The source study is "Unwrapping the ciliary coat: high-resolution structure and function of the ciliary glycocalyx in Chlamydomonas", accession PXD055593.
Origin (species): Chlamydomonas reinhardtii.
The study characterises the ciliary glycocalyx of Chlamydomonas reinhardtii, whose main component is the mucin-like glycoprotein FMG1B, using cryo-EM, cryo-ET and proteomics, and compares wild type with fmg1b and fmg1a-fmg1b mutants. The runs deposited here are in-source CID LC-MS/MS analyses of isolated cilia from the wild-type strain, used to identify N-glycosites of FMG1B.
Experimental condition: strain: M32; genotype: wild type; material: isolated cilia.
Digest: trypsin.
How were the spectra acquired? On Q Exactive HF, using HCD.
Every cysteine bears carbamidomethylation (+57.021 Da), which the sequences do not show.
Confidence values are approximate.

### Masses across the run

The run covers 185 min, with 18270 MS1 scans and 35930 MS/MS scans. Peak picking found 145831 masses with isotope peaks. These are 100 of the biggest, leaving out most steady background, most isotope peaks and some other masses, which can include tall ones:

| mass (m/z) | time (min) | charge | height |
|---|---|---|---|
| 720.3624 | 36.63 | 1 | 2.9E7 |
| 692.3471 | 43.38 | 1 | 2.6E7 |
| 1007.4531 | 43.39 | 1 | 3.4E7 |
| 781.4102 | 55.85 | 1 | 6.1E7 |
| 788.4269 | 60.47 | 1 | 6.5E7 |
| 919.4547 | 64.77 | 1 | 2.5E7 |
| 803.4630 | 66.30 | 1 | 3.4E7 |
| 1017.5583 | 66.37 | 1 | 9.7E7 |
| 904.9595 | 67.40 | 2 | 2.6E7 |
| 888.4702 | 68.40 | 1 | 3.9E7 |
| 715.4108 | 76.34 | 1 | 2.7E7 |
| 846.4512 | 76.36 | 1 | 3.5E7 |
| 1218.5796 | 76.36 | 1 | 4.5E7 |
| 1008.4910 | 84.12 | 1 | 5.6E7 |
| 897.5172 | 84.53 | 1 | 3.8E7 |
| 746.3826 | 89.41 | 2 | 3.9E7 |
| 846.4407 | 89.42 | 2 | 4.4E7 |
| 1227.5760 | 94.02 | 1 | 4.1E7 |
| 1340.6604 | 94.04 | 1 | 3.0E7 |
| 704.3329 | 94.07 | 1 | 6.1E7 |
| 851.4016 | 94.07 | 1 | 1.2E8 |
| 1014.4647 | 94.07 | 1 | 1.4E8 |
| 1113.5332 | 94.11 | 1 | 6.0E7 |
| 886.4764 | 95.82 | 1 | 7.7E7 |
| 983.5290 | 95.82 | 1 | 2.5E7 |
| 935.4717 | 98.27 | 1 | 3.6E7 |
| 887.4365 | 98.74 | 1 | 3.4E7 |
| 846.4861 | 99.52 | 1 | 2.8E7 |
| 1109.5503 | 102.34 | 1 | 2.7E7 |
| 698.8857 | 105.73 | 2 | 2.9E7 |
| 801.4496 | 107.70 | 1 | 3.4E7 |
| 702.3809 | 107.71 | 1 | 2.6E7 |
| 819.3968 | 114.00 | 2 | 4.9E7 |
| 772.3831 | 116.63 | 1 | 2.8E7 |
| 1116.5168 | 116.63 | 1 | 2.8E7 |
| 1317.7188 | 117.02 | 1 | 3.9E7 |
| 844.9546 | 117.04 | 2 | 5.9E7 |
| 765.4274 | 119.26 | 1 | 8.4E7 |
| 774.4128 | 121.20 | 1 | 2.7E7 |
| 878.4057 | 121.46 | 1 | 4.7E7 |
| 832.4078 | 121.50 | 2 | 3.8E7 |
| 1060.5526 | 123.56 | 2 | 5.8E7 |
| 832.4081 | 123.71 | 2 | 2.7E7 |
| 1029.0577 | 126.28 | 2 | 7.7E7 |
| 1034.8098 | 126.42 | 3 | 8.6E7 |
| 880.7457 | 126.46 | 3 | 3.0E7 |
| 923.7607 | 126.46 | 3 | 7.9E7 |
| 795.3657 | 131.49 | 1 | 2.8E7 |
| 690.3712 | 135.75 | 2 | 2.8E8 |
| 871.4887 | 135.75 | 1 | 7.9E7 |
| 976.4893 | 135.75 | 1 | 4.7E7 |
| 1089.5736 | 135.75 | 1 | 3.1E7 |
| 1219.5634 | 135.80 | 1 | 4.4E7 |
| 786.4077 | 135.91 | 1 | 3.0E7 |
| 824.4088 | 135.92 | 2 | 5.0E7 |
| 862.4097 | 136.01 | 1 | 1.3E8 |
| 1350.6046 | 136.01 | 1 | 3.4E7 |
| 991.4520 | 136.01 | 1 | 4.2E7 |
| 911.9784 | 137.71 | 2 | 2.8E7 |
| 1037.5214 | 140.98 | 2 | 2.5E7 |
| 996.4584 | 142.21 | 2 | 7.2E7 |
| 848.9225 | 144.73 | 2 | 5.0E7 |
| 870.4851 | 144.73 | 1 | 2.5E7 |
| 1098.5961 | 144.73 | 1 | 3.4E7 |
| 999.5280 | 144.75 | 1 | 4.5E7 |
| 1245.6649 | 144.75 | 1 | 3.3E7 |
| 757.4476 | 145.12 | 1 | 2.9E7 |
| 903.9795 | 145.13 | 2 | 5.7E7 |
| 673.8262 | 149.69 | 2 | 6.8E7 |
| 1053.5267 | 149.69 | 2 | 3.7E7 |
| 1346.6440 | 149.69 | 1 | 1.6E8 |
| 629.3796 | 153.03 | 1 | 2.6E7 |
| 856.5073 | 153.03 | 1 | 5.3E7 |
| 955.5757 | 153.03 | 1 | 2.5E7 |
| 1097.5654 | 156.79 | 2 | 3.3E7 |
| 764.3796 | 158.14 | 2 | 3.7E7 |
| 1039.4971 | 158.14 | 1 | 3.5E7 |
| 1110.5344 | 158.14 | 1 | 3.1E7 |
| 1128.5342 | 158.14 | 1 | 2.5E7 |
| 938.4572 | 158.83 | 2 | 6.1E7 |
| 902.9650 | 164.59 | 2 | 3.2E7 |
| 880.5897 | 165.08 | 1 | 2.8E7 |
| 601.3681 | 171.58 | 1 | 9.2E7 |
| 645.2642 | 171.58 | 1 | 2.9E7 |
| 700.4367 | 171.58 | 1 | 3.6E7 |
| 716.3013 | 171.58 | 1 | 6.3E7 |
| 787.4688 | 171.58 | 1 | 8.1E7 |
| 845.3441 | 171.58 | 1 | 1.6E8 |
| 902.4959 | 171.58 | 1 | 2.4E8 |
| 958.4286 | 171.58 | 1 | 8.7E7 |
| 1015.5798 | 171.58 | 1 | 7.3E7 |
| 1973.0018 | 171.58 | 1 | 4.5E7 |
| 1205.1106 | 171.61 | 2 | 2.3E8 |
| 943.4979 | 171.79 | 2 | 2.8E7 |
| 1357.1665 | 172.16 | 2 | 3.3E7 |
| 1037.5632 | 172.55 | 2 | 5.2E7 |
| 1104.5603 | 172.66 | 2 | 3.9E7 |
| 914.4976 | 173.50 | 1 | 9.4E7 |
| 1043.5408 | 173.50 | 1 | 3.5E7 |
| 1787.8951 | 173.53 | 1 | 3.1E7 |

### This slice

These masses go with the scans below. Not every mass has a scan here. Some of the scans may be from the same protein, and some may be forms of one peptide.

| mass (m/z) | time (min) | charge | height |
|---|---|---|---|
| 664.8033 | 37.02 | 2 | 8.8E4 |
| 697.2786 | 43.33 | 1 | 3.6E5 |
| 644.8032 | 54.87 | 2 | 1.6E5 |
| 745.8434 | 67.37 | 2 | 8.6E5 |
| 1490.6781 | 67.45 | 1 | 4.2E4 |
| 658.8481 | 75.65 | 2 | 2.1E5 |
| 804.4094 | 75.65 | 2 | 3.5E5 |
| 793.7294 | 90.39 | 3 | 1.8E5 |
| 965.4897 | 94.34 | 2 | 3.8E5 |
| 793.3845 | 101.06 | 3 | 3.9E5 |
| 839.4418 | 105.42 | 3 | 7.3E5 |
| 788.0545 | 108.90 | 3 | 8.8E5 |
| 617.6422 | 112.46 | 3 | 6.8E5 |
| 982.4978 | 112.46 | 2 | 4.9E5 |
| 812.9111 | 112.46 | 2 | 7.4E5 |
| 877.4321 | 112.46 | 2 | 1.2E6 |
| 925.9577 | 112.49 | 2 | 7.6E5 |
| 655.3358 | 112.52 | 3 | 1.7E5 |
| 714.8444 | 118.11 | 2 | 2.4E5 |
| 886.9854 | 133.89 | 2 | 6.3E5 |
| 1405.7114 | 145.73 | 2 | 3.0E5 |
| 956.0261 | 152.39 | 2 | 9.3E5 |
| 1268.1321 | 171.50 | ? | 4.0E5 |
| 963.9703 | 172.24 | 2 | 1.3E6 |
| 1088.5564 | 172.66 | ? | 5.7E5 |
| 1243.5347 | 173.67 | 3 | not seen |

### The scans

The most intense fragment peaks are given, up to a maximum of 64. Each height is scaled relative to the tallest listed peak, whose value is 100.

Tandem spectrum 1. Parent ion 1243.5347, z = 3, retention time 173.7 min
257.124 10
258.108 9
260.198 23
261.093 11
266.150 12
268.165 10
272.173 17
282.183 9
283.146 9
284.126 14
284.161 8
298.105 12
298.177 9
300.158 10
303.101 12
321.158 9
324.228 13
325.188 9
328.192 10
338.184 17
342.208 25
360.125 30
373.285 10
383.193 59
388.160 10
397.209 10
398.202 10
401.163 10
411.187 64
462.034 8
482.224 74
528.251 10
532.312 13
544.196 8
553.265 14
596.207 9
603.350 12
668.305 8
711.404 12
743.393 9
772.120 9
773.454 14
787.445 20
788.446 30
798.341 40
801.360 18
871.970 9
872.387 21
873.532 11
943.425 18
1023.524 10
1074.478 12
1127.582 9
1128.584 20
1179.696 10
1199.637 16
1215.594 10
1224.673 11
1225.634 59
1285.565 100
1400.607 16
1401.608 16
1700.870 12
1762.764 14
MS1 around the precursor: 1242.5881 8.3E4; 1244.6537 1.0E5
ID: no peptide assigned

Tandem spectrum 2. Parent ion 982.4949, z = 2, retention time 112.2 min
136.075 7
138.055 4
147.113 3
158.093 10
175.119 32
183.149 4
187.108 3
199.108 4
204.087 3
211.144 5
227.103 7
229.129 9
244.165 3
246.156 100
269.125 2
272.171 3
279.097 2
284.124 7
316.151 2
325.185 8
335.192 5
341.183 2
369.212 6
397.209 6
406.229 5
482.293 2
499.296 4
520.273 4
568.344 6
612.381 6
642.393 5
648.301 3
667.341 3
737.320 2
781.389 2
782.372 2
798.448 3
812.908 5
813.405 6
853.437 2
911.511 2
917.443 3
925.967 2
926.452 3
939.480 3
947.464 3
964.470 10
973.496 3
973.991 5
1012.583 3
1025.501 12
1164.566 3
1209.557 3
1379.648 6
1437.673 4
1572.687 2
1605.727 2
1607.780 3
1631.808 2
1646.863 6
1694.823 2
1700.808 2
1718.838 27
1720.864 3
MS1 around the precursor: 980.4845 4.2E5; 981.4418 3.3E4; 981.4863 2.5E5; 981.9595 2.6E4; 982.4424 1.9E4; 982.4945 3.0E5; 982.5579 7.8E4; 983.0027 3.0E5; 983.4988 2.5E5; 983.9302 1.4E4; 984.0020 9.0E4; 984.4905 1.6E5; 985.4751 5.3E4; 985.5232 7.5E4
ID: LPEGLGSERPFGVTYDAR, probable, 90%
From: EFHB C-terminal EF-hand domain-containing protein (CHLRE_18g749947v5, A0A2K3CNK8)
Fragment ions: 136.075 Y immonium, 158.093 y1-NH3+, 175.119 y1+, 183.149 a2+, 199.108 int PE-CO, 211.144 b2+, 227.103 int PE, 229.129 y2-NH3+, 246.156 y2+, 279.097 int YD, 284.124 int PEG, 369.212 a4+, 397.209 b4+, 781.389 y7+, 812.908 y15++, 813.405 y15++ 13C, 917.443 y17-NH3++, 925.967 y17++, 939.480 b9+, 973.496 precursor-H2O++, 973.991 precursor-NH3++, 1025.501 y9+, 1164.566 y10-NH3+, 1437.673 y13-NH3+, 1607.780 y15-NH3+, 1700.808 b16-H2O+, 1718.838 b16+

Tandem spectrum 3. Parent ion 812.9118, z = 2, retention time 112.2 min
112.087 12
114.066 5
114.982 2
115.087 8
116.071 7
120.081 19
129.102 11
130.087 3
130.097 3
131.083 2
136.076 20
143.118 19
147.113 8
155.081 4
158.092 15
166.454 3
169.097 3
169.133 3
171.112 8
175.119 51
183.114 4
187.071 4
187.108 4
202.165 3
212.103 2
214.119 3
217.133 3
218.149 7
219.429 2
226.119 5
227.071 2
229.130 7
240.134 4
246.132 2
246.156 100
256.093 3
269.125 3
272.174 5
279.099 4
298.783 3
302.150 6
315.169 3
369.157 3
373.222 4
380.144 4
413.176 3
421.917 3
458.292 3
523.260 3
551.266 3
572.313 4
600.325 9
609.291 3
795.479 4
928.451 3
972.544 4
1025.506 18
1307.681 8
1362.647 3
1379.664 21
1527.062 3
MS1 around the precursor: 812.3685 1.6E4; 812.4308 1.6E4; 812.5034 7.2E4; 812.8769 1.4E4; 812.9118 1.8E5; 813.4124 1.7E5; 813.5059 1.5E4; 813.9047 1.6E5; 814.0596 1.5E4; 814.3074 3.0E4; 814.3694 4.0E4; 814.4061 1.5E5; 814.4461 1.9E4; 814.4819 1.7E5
Relative to scan 2, the neutral mass is about 339.17 Da lighter. The two peak together, so the shorter may have broken off the longer in the ion source. Shared peaks include scan 2's y1+, y2+ and y9+. Shifted by that mass: that scan's b16+ to 1379.664 (b13+ here).
ID: GLGSERPFGVTYDAR, likely, 80%
From: EFHB C-terminal EF-hand domain-containing protein (CHLRE_18g749947v5, A0A2K3CNK8), if the peptide is right
Fragment ions: 112.087 R-NH3 immonium, 120.081 F immonium, 136.076 Y immonium, 143.118 a2+, 158.092 y1-NH3+, 171.112 b2+, 175.119 y1+, 187.071 int DA, 229.130 y2-NH3+, 246.156 y2+, 279.099 int YD, 302.150 int PFG, 315.169 b4+, 380.144 int TYD, 928.451 y8+, 1025.506 y9+, 1362.647 b13-NH3+, 1379.664 b13+

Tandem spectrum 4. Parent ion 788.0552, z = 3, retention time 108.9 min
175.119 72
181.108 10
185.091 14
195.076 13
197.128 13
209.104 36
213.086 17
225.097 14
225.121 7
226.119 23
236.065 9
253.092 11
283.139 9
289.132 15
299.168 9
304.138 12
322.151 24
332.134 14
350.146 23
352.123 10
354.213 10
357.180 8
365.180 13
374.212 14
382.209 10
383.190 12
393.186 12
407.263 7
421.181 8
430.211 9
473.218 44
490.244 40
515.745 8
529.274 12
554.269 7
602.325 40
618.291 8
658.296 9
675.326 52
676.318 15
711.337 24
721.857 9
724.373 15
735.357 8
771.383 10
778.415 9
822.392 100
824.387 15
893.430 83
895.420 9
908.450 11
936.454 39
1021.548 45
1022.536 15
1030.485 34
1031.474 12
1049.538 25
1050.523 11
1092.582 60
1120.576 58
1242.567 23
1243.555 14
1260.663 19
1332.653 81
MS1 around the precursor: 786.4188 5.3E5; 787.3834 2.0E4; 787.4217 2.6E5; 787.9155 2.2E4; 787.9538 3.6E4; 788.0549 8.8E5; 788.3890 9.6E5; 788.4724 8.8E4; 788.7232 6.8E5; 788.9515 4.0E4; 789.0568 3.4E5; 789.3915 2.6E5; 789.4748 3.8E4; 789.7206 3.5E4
ID: [Gln->pyro-Glu]-QLGTGDRPQLAPDHAFGQPSMR, confident, 99%
From: EFHB C-terminal EF-hand domain-containing protein (CHLRE_18g749947v5, A0A2K3CNK8)
Fragment ions: 175.119 y1+, 181.108 int HA-CO, 185.091 int PS, 197.128 a2+, 209.104 int HA, 213.086 int PD, 225.097 int DH-CO, 225.121 b2+, 226.119 int PQ, 253.092 int DH, 283.139 int GQP, 289.132 y2-NH3+, 350.146 int PDH, 365.180 b4-H2O+, 383.190 b4+, 393.186 y3+, 421.181 int APDH, 430.211 int FGQP, 473.218 y4-NH3+, 490.244 y4+, 515.745 y9++, 658.296 y6-NH3+, 675.326 y6+, 711.337 b7+, 735.357 b14++, 822.392 y7+, 893.430 y8+, 936.454 b9+, 1021.548 a10+, 1030.485 y9+, 1049.538 b10+, 1092.582 a11+, 1120.576 b11+, 1242.567 y11+, 1332.653 b13+

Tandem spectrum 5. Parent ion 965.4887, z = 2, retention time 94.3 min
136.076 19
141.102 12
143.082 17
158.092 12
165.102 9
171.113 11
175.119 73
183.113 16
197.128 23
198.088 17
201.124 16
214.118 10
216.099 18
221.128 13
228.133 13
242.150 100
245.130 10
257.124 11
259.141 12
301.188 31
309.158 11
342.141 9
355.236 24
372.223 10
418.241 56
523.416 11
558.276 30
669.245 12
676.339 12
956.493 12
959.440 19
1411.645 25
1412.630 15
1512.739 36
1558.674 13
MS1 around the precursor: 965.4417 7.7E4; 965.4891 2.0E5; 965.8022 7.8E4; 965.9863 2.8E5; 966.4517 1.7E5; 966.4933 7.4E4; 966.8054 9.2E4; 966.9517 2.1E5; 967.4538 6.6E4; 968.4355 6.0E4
ID: AAVIFPTDRPAEEDAATR, probable, 90%
From: EFHB C-terminal EF-hand domain-containing protein (CHLRE_18g749947v5, A0A2K3CNK8)
Fragment ions: 143.082 b2+, 158.092 y1-NH3+, 171.113 int AV, 175.119 y1+, 242.150 b3+, 245.130 int FP, 259.141 y2-NH3+, 355.236 b4+, 418.241 y4+, 558.276 y10++, 959.440 y9+, 1411.645 y13-NH3+, 1512.739 b14+

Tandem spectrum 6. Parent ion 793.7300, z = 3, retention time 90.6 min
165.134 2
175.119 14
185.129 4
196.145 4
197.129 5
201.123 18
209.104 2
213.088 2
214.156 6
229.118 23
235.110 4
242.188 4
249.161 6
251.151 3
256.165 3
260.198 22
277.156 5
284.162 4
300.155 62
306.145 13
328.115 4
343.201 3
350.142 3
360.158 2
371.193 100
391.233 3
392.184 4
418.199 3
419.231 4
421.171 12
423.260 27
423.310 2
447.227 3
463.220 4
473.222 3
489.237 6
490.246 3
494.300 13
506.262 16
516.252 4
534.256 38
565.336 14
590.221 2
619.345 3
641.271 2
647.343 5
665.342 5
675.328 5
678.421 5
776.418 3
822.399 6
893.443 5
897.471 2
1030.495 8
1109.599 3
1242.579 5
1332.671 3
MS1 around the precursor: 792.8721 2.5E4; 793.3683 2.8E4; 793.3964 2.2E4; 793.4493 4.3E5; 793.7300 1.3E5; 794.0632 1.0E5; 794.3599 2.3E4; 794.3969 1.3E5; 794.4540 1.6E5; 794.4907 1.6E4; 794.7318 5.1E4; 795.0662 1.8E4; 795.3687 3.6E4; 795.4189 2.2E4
Compared with scan 4, this peptide measures about 17.02 Da heavier. Recurring here: that scan's y1+, y4+, y6+, y7+, y8+, y9+ and y11+.
ID: QLGTGDRPQLAPDHAFGQPSMR, probable, 90%
From: EFHB C-terminal EF-hand domain-containing protein (CHLRE_18g749947v5, A0A2K3CNK8)
Fragment ions: 175.119 y1+, 214.156 a2+, 447.227 y8++, 473.222 y4-NH3+, 490.246 y4+, 675.328 y6+, 822.399 y7+, 893.443 y8+, 1030.495 y9+, 1242.579 y11+, 1332.671 b13-NH3+

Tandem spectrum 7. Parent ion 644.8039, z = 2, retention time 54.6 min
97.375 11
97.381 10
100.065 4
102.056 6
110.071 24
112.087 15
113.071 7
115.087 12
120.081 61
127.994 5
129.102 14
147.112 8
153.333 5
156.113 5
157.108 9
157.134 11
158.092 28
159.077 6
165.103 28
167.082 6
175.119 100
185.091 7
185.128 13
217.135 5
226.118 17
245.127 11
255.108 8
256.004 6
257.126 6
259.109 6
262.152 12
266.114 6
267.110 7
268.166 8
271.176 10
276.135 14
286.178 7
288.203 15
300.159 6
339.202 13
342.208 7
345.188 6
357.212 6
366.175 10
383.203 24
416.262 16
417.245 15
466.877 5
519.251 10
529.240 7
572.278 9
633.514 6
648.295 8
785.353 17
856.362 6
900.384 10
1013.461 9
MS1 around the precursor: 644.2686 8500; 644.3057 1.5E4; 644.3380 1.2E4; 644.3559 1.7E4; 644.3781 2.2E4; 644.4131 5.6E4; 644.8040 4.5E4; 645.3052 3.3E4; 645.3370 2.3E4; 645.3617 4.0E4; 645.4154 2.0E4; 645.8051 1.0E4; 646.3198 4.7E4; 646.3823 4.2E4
ID: FQLDHEAGESR, confident, 99%
From: Uncharacterized protein (CHLRE_12g517050v5, A8J6A9)
Fragment ions: 102.056 E immonium, 110.071 H immonium, 112.087 R-NH3 immonium, 120.081 F immonium, 157.108 y1-H2O+, 158.092 y1-NH3+, 175.119 y1+, 245.127 y2-NH3+, 259.109 b2-NH3+, 262.152 y2+, 267.110 int HE, 276.135 b2+, 366.175 int LDH, 519.251 y5+, 648.295 y6+, 785.353 y7+, 900.384 y8+, 1013.461 y9+

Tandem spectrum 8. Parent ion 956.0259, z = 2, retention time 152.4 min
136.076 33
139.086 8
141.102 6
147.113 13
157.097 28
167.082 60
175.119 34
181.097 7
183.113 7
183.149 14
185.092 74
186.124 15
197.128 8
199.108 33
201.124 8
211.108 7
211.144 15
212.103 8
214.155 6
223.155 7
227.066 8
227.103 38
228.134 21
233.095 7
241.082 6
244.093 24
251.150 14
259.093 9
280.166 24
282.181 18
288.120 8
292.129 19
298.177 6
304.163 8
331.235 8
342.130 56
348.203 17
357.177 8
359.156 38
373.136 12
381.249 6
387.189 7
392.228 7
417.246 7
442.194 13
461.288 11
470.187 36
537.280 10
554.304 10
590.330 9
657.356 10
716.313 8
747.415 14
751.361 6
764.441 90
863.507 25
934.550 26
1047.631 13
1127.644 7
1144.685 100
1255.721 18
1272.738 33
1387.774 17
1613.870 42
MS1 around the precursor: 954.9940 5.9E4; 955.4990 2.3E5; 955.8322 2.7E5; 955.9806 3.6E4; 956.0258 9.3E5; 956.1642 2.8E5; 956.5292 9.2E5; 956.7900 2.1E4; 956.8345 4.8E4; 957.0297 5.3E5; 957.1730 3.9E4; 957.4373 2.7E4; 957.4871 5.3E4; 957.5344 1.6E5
ID: PSIPEDQPLAVPIHIER, confident, 99%
From: IQ motif and ubiquitin-like domain-containing protein (CHLRE_12g502000v5, A0A2K3D359)
Fragment ions: 157.097 a2+, 167.082 b2-H2O+, 175.119 y1+, 183.113 int SI-H2O, 183.149 int IP-CO, 185.092 b2+, 197.128 int VP, 199.108 int PE-CO, 201.124 int SI, 211.144 int IP, 223.155 int IH-CO, 227.103 int PE, 244.093 int DQ, 251.150 int IH, 280.166 b3-H2O+, 282.181 int PLA, 298.177 b3+, 304.163 y2+, 342.130 int PED, 348.203 int PIH, 373.136 int EDQ, 381.249 int PLAV, 417.246 y3+, 461.288 int PIHI, 470.187 int PEDQ, 537.280 y4-NH3+, 554.304 y4+, 590.330 int PIHIE, 747.415 y6-NH3+, 764.441 y6+, 863.507 y7+, 934.550 y8+, 1047.631 y9+, 1127.644 y10-NH3+, 1144.685 y10+, 1255.721 y11-NH3+, 1272.738 y11+, 1387.774 y12+, 1613.870 y14+

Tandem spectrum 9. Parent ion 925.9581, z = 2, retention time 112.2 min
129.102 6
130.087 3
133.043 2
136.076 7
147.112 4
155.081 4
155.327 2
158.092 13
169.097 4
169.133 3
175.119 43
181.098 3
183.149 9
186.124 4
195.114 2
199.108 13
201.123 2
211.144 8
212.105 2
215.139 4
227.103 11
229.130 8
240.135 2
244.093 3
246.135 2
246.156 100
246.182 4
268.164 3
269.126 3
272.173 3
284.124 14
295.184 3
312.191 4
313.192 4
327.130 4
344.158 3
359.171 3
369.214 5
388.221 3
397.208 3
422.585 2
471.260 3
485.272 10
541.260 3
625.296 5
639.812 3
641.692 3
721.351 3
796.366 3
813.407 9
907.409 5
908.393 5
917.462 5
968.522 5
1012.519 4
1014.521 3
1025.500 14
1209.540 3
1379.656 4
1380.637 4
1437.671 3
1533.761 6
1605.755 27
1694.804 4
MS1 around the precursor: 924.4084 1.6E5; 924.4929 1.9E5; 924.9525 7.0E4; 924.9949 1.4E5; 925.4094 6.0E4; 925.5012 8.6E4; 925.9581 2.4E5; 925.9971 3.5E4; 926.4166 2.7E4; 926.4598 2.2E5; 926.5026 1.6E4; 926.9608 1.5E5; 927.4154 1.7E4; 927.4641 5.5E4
Relative to scan 2, this peptide measures about 113.07 Da lighter. The two peak together, so the shorter may have broken off the longer in the ion source. Shared peaks include scan 2's y1+, y2+ and y9+. Shifted by that mass: scan 2's b16+ to 1605.755 (b15+ here).
ID: PEGLGSERPFGVTYDAR, confident, 99%
From: EFHB C-terminal EF-hand domain-containing protein (CHLRE_18g749947v5, A0A2K3CNK8)
Fragment ions: 136.076 Y immonium, 158.092 y1-NH3+, 175.119 y1+, 199.108 a2+, 201.123 int VT, 227.103 b2+, 229.130 y2-NH3+, 246.156 y2+, 284.124 b3+, 344.158 y3-NH3+, 369.214 a4+, 397.208 b4+, 541.260 b6+, 625.296 y5+, 1025.500 y9+, 1437.671 y13-NH3+, 1605.755 b15+

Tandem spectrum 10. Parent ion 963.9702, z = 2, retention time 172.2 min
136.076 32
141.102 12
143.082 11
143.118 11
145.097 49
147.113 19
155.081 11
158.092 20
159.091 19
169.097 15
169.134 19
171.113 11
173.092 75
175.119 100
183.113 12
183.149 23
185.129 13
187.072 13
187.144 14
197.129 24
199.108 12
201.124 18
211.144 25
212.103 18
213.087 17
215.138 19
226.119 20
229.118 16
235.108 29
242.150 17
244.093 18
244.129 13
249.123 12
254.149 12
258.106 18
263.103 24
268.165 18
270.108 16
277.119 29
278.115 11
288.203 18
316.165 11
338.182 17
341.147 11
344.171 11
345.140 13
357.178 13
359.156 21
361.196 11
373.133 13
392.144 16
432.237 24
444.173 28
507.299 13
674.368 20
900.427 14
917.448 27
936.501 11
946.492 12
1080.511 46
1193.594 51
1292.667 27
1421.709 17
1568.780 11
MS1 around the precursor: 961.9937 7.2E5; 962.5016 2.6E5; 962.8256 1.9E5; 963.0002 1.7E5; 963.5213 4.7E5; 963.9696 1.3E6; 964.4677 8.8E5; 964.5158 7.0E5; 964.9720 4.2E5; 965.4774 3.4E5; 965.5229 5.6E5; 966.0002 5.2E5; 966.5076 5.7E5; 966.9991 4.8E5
ID: TAADFEVLYNELEAWR, confident, 99%
From: IQ motif and ubiquitin-like domain-containing protein (CHLRE_12g502000v5, A0A2K3D359)
Fragment ions: 136.076 Y immonium, 143.082 int AA, 145.097 a2+, 155.081 b2-H2O+, 158.092 y1-NH3+, 159.091 W immonium, 173.092 b2+, 175.119 y1+, 187.072 int AD, 201.124 int EV-CO, 226.119 b3-H2O+, 229.118 int EV, 235.108 int DF-CO, 244.093 int NE, 244.129 b3+, 249.123 int FE-CO, 263.103 int DF, 277.119 int FE, 278.115 int YN, 341.147 b4-H2O+, 344.171 y2-NH3+, 357.178 int NEL, 359.156 b4+, 361.196 y2+, 392.144 int DFE, 432.237 y3+, 674.368 y5+, 900.427 y7-NH3+, 917.448 y7+, 1080.511 y8+, 1193.594 y9+, 1292.667 y10+, 1421.709 y11+, 1568.780 y12+

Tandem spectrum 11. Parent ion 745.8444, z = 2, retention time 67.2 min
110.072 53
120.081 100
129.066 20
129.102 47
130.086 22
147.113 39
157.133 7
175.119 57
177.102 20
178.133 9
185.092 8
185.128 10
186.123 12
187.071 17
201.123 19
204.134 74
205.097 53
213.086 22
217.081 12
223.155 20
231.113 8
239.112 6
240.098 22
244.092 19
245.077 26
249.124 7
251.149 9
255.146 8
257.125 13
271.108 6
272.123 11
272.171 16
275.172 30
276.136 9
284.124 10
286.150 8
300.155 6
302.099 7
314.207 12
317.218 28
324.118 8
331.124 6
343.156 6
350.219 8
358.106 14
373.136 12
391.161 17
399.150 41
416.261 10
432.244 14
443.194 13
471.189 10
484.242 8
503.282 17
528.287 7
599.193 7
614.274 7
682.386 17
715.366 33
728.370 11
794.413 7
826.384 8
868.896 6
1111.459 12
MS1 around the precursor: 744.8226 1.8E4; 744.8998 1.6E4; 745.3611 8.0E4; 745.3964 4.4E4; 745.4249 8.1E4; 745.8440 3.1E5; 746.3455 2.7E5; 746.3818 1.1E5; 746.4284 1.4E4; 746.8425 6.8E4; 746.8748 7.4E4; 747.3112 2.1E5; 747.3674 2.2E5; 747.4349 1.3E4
ID: FGADEQQPDADLGK, confident, 99%
From: EFHB C-terminal EF-hand domain-containing protein (CHLRE_18g749947v5, A0A2K3CNK8)
Fragment ions: 120.081 F immonium, 129.102 y1-H2O+, 130.086 y1-NH3+, 147.113 y1+, 177.102 a2+, 186.123 y2-H2O+, 204.134 y2+, 205.097 b2+, 244.092 int GAD, 276.136 b3+, 284.124 int PDA, 300.155 int ADL, 302.099 int DAD, 317.218 y3+, 373.136 int DEQ, 391.161 b4+, 399.150 int PDAD, 432.244 y4+, 503.282 y5+, 715.366 y7+

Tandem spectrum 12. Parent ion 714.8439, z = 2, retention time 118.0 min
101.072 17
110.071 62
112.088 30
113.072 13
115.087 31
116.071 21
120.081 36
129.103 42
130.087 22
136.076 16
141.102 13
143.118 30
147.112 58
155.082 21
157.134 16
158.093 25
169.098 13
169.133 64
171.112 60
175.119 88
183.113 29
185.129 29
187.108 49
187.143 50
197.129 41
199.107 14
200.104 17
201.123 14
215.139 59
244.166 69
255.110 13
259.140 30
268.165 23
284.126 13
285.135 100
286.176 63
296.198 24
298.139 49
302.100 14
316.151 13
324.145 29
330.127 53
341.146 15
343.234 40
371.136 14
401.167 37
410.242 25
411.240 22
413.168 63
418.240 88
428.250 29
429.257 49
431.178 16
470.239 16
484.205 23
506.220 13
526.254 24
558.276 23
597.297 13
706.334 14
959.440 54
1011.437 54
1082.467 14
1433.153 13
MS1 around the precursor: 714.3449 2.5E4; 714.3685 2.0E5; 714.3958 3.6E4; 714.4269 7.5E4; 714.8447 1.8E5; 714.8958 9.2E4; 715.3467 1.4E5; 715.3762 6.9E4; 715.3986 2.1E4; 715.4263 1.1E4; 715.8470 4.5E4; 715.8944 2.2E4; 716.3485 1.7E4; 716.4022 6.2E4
Relative to scan 5, the neutral mass is about 501.29 Da lighter. Shared peaks include that scan's y1+, y4+, y9+ and y10++. Moved by the same mass: scan 5's b14+ to 1011.437 (b9+ here).
ID: PTDRPAEEDAATR, confident, 99%
From: EFHB C-terminal EF-hand domain-containing protein (CHLRE_18g749947v5, A0A2K3CNK8)
Fragment ions: 112.088 R-NH3 immonium, 158.093 y1-NH3+, 171.112 a2+, 175.119 y1+, 199.107 b2+, 259.140 y2-NH3+, 298.139 int PAE, 330.127 int AEE, 418.240 y4+, 470.239 b4+, 506.220 b9++, 558.276 y10++, 706.334 precursor-NH3++, 959.440 y9+, 1011.437 b9+, 1082.467 b10+

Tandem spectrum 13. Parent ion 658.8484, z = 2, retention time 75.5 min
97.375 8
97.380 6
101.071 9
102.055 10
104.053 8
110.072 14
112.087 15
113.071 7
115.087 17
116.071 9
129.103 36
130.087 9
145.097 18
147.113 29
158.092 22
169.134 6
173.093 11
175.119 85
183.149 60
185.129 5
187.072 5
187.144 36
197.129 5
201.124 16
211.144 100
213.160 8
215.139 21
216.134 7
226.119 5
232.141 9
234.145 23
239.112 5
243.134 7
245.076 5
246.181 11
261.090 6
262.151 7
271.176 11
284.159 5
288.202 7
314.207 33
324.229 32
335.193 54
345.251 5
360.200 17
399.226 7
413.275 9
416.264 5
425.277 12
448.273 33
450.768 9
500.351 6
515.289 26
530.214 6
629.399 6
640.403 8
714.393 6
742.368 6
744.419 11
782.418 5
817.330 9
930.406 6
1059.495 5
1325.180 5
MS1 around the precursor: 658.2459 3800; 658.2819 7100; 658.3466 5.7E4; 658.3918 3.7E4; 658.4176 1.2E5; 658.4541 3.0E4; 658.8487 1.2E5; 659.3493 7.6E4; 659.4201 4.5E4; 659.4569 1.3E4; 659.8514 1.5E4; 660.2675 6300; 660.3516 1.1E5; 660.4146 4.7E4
ID: TADERDEIVLR, confident, 99%
From: IQ motif and ubiquitin-like domain-containing protein (CHLRE_12g502000v5, A0A2K3D359)
Fragment ions: 102.055 E immonium, 112.087 R-NH3 immonium, 145.097 a2+, 158.092 y1-NH3+, 173.093 b2+, 175.119 y1+, 271.176 y2-NH3+, 288.202 y2+, 450.768 y7++, 500.351 y4+, 515.289 y8++, 629.399 y5+, 744.419 y6+, 817.330 b7+, 930.406 b8+

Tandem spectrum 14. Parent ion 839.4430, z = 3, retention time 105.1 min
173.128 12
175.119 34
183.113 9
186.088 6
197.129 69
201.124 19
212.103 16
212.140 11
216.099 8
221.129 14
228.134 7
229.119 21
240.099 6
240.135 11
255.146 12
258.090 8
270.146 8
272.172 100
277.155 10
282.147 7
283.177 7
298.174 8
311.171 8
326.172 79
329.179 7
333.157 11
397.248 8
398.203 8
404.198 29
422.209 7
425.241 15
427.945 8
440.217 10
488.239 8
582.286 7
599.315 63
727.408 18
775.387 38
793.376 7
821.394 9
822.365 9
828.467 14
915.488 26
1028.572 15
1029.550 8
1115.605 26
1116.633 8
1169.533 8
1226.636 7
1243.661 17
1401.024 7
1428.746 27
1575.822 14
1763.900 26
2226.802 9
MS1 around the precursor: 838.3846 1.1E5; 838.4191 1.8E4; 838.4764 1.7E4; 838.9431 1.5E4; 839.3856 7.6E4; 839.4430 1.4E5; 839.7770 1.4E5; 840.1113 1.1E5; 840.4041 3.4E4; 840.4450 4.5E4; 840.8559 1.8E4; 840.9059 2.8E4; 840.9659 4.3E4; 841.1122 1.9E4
ID: PVEVAGTVSTFGQQSLSTKPTEPR, confident, 99%
From: Uncharacterized protein (CHLRE_12g517050v5, A8J6A9)
Fragment ions: 173.128 int TV-CO, 175.119 y1+, 183.113 int TV-H2O, 186.088 int GQ, 197.129 b2+, 201.124 int TV, 216.099 int QS, 228.134 int VAG, 229.119 int VE, 255.146 y2-NH3+, 272.172 y2+, 298.174 a3+, 326.172 b3+, 333.157 int FGQ, 397.248 a4+, 425.241 b4+, 582.286 y5-NH3+, 599.315 y5+, 727.408 y6+, 828.467 y7+, 915.488 y8+, 1028.572 y9+, 1115.605 y10+, 1226.636 y11-NH3+, 1243.661 y11+, 1428.746 y13+, 1575.822 y14+, 1763.900 y16+

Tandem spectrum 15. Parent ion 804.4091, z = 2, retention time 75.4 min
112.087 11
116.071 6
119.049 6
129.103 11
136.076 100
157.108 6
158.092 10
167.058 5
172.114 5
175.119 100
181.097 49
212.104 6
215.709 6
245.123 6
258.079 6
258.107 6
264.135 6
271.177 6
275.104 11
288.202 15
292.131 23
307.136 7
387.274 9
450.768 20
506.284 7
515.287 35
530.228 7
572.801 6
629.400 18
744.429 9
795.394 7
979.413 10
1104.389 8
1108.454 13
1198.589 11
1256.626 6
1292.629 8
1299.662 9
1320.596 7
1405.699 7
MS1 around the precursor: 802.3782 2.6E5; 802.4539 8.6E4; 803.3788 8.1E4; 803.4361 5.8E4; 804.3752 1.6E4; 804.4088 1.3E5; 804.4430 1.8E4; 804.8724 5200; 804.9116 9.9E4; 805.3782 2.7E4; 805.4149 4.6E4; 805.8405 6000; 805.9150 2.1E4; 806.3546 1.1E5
Relative to scan 13, the neutral mass is about 291.12 Da heavier. Recurring here: that scan's y1+, y2+, y5+, y6+, y7++ and y8++. Shifted by that mass: that scan's b7+ to 1108.454 (b9+ here).
ID: YQTADERDEIVLR, confident, 99%
From: IQ motif and ubiquitin-like domain-containing protein (CHLRE_12g502000v5, A0A2K3D359)
Fragment ions: 112.087 R-NH3 immonium, 136.076 Y immonium, 157.108 y1-H2O+, 158.092 y1-NH3+, 175.119 y1+, 264.135 a2+, 271.177 y2-NH3+, 275.104 b2-NH3+, 288.202 y2+, 292.131 b2+, 387.274 y3+, 450.768 y7++, 506.284 y8-H2O++, 515.287 y8++, 572.801 y9++, 629.400 y5+, 744.429 y6+, 795.394 precursor-H2O++, 979.413 b8+, 1108.454 b9+, 1299.662 y11-NH3+, 1320.596 b11+

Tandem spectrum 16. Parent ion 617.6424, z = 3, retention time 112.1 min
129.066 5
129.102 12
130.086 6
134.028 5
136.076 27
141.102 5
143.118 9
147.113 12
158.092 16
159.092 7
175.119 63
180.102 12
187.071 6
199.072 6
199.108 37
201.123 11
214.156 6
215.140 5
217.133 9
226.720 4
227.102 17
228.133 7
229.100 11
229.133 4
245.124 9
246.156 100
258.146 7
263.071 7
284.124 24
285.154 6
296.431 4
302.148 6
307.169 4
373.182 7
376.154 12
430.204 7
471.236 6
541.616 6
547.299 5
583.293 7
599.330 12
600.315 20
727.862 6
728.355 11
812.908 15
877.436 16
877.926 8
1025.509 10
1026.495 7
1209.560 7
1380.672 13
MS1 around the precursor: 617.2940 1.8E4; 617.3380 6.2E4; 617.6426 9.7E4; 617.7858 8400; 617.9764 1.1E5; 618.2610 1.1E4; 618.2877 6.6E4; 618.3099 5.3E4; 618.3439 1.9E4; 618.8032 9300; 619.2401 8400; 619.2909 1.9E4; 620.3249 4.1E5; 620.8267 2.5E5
Same neutral mass as scan 9, in a different charge state and at about the same time. Shared peaks include scan 9's b2+, b3+, y1+, y2+ and y9+.
ID: PEGLGSERPFGVTYDAR, probable, 90%
From: EFHB C-terminal EF-hand domain-containing protein (CHLRE_18g749947v5, A0A2K3CNK8)
Fragment ions: 136.076 Y immonium, 158.092 y1-NH3+, 175.119 y1+, 187.071 int EG, 199.108 a2+, 201.123 int VT, 227.102 b2+, 228.133 int GLG, 246.156 y2+, 258.146 int LGS, 284.124 b3+, 302.148 int PFG, 373.182 int SER, 430.204 int GSER, 727.862 y13++, 812.908 y15++, 877.436 y16++, 1025.509 y9+

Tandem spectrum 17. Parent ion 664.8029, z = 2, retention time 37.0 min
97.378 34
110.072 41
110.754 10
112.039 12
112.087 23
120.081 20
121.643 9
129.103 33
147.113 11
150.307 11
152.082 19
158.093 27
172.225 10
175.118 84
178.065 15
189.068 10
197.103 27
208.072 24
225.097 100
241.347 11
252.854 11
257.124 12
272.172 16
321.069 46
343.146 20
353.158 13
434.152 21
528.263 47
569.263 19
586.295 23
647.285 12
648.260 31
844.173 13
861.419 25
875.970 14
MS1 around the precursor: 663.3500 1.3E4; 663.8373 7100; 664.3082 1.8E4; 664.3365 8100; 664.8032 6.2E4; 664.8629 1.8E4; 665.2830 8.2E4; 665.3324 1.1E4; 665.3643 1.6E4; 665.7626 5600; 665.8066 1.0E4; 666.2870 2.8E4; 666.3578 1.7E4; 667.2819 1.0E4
ID: SHQDFQPGEQR, confident, 99%
From: EFHB C-terminal EF-hand domain-containing protein (CHLRE_18g749947v5, A0A2K3CNK8)
Fragment ions: 110.072 H immonium, 112.087 R-NH3 immonium, 120.081 F immonium, 158.093 y1-NH3+, 175.118 y1+, 197.103 a2+, 225.097 b2+, 353.158 b3+, 569.263 y5-NH3+, 586.295 y5+, 861.419 y7+

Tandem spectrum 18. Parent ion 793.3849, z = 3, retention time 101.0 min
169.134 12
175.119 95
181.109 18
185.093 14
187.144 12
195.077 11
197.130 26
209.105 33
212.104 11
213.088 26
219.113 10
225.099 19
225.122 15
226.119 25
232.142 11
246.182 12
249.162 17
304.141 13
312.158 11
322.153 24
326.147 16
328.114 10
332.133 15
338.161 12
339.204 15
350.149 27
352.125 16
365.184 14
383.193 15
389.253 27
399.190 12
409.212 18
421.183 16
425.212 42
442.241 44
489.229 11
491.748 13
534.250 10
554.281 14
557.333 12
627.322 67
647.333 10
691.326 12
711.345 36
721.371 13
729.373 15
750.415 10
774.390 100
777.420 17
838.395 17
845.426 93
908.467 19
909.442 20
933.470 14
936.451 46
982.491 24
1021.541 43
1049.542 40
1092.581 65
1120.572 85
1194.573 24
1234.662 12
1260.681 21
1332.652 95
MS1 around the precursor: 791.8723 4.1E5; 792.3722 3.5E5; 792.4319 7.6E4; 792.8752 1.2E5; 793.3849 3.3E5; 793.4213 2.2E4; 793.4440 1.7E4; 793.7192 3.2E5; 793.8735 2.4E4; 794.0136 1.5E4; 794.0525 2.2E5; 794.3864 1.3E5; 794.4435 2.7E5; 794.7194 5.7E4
Relative to scan 4, the neutral mass is about 15.99 Da heavier. The peaks in common include that scan's b2+, b4+, b7+, b9+, b10+, b11+, b13+ and y1+. Moved by the same mass: scan 4's y6+ to 691.326, y7+ to 838.395.
ID: [Gln->pyro-Glu]-QLGTGDRPQLAPDHAFGQPSM[Oxidation]R, confident, 99%
From: EFHB C-terminal EF-hand domain-containing protein (CHLRE_18g749947v5, A0A2K3CNK8)
Fragment ions: 175.119 y1+, 197.130 a2+, 225.122 b2+, 322.153 y2+, 339.204 int PQL, 350.149 int PDH, 365.184 b4-H2O+, 383.193 b4+, 421.183 int APDH, 442.241 y4-CH4SO+, 627.322 y6-CH4SO+, 691.326 y6+, 711.345 b7+, 774.390 y7-CH4SO+, 838.395 y7+, 845.426 y8-CH4SO+, 909.442 y8+, 936.451 b9+, 982.491 y9-CH4SO+, 1021.541 a10+, 1049.542 b10+, 1092.581 a11+, 1120.572 b11+, 1194.573 y11-CH4SO+, 1332.652 b13+

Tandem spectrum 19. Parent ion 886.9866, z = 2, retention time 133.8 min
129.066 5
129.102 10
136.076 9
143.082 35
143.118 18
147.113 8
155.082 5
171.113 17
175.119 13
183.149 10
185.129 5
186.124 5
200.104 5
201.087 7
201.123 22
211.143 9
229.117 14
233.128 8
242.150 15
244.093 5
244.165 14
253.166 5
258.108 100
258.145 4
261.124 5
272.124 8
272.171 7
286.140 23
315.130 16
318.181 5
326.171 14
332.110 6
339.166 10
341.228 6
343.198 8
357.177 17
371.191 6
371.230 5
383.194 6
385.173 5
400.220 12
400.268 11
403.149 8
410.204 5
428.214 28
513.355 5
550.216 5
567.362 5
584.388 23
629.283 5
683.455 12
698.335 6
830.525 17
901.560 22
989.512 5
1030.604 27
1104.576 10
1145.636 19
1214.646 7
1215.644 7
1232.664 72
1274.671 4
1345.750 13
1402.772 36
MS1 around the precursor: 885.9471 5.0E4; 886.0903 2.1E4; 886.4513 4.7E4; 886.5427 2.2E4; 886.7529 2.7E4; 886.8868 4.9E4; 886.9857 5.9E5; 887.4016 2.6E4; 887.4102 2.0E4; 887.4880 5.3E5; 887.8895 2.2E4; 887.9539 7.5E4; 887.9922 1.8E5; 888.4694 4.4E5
ID: AADLGISDEAFVALRPK, confident, 99%
From: EFHB C-terminal EF-hand domain-containing protein (CHLRE_18g749947v5, A0A2K3CNK8)
Fragment ions: 129.102 y1-H2O+, 143.082 b2+, 143.118 int LG-CO, 147.113 y1+, 171.113 int LG, 185.129 int AL, 201.087 int EA, 201.123 int IS, 229.117 int DL, 244.165 y2+, 258.108 b3+, 258.145 int GIS, 286.140 int DLG, 318.181 int AFV, 332.110 int SDE, 341.228 int ALR, 343.198 a4+, 357.177 int ADLG, 371.191 b4+, 371.230 int LGIS, 400.220 a5+, 400.268 y3+, 403.149 int SDEA, 410.204 b5-H2O+, 428.214 b5+, 513.355 y4+, 567.362 y5-NH3+, 584.388 y5+, 683.455 y6+, 830.525 y7+, 901.560 y8+, 1030.604 y9+, 1145.636 y10+, 1214.646 y11-H2O+, 1215.644 y11-NH3+, 1232.664 y11+, 1345.750 y12+, 1402.772 y13+

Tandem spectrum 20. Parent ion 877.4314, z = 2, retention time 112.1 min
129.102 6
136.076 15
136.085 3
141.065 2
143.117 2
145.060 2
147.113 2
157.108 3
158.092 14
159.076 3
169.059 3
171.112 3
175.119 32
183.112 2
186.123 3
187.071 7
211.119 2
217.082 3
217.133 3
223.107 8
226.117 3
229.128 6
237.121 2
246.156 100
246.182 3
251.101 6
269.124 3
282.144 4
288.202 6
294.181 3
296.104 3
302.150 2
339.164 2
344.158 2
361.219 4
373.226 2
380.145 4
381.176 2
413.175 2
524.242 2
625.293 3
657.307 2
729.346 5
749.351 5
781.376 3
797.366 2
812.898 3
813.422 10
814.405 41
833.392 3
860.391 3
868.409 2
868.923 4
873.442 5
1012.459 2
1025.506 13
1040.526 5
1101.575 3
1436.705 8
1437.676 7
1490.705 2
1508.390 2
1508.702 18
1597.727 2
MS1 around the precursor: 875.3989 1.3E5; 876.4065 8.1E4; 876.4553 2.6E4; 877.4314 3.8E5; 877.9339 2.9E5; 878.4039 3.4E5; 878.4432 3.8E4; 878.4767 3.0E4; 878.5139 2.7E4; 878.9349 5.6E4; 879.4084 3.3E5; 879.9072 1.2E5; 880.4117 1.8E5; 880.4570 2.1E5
Relative to scan 9, this peptide measures about 97.05 Da lighter. The two peak together, so the shorter may have broken off the longer in the ion source. Shared peaks include that scan's y1+, y2+, y5+ and y9+. Moved by the same mass: scan 9's b3+ to 187.071 (b2+ here), b15+ to 1508.702 (b14+ here).
ID: EGLGSERPFGVTYDAR, confident, 99%
From: EFHB C-terminal EF-hand domain-containing protein (CHLRE_18g749947v5, A0A2K3CNK8)
Fragment ions: 136.076 Y immonium, 143.117 int GL-CO, 145.060 int GS, 157.108 y1-H2O+, 158.092 y1-NH3+, 159.076 a2+, 169.059 b2-H2O+, 171.112 int GL, 175.119 y1+, 187.071 b2+, 217.082 int SE, 229.128 y2-NH3+, 246.156 y2+, 282.144 b3-H2O+, 302.150 int PFG, 339.164 b4-H2O+, 344.158 y3-NH3+, 380.145 int TYD, 524.242 y4+, 625.293 y5+, 729.346 b7+, 781.376 y7+, 812.898 y15++, 868.409 precursor-H2O++, 868.923 precursor-NH3++, 1025.506 y9+, 1436.705 y13-H2O+, 1437.676 y13-NH3+, 1490.705 b14-H2O+, 1508.702 b14+

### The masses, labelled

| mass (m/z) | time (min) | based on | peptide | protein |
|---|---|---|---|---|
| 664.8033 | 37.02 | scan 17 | SHQDFQPGEQR | EFHB C-terminal EF-hand domain-containing protein (A0A2K3CNK8) |
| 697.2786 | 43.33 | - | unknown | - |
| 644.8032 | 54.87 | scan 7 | FQLDHEAGESR | Uncharacterized protein (A8J6A9) |
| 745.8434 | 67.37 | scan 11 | FGADEQQPDADLGK | EFHB C-terminal EF-hand domain-containing protein (A0A2K3CNK8) |
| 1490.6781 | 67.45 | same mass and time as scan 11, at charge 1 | FGADEQQPDADLGK | EFHB C-terminal EF-hand domain-containing protein (A0A2K3CNK8) |
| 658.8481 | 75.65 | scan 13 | TADERDEIVLR | IQ motif and ubiquitin-like domain-containing protein (A0A2K3D359) |
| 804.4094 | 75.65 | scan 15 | YQTADERDEIVLR | IQ motif and ubiquitin-like domain-containing protein (A0A2K3D359) |
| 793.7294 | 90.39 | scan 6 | QLGTGDRPQLAPDHAFGQPSMR | EFHB C-terminal EF-hand domain-containing protein (A0A2K3CNK8) |
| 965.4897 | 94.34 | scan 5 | AAVIFPTDRPAEEDAATR | EFHB C-terminal EF-hand domain-containing protein (A0A2K3CNK8) |
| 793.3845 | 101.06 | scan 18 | [Gln->pyro-Glu]-QLGTGDRPQLAPDHAFGQPSM[Oxidation]R | EFHB C-terminal EF-hand domain-containing protein (A0A2K3CNK8) |
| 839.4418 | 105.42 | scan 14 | PVEVAGTVSTFGQQSLSTKPTEPR | Uncharacterized protein (A8J6A9) |
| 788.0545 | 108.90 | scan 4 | [Gln->pyro-Glu]-QLGTGDRPQLAPDHAFGQPSMR | EFHB C-terminal EF-hand domain-containing protein (A0A2K3CNK8) |
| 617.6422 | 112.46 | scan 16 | PEGLGSERPFGVTYDAR | EFHB C-terminal EF-hand domain-containing protein (A0A2K3CNK8) |
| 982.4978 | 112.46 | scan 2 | LPEGLGSERPFGVTYDAR | EFHB C-terminal EF-hand domain-containing protein (A0A2K3CNK8) |
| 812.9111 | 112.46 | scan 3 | GLGSERPFGVTYDAR (uncertain) | EFHB C-terminal EF-hand domain-containing protein (A0A2K3CNK8), if the peptide is right |
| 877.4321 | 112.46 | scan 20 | EGLGSERPFGVTYDAR | EFHB C-terminal EF-hand domain-containing protein (A0A2K3CNK8) |
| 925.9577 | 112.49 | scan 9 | PEGLGSERPFGVTYDAR | EFHB C-terminal EF-hand domain-containing protein (A0A2K3CNK8) |
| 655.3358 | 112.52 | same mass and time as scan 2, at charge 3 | LPEGLGSERPFGVTYDAR | EFHB C-terminal EF-hand domain-containing protein (A0A2K3CNK8) |
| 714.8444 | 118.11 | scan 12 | PTDRPAEEDAATR | EFHB C-terminal EF-hand domain-containing protein (A0A2K3CNK8) |
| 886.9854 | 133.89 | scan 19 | AADLGISDEAFVALRPK | EFHB C-terminal EF-hand domain-containing protein (A0A2K3CNK8) |
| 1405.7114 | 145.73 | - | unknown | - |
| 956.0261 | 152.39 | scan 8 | PSIPEDQPLAVPIHIER | IQ motif and ubiquitin-like domain-containing protein (A0A2K3D359) |
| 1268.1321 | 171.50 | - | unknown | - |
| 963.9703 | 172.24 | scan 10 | TAADFEVLYNELEAWR | IQ motif and ubiquitin-like domain-containing protein (A0A2K3D359) |
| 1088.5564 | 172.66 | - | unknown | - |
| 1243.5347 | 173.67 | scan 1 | unknown | - |

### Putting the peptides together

- Scans 2, 4, 5, 6, 9, 11, 12, 16, 17, 18, 19 and 20: 9 peptides of EFHB C-terminal EF-hand domain-containing protein (CHLRE_18g749947v5, A0A2K3CNK8). These scans cover residues 120-137, 146-163, 169-179, 247-268, 283-296 and 353-369 of its 442 residues. Scan 3 may belong here too.
- Scans 7 and 14: 2 peptides of Uncharacterized protein (CHLRE_12g517050v5, A8J6A9). These scans cover residues 2-25 and 82-92 of its 310 residues.
- Scans 8, 10, 13 and 15: 4 peptides of IQ motif and ubiquitin-like domain-containing protein (CHLRE_12g502000v5, A0A2K3D359). These scans cover residues 262-278, 393-405 and 464-479 of its 682 residues.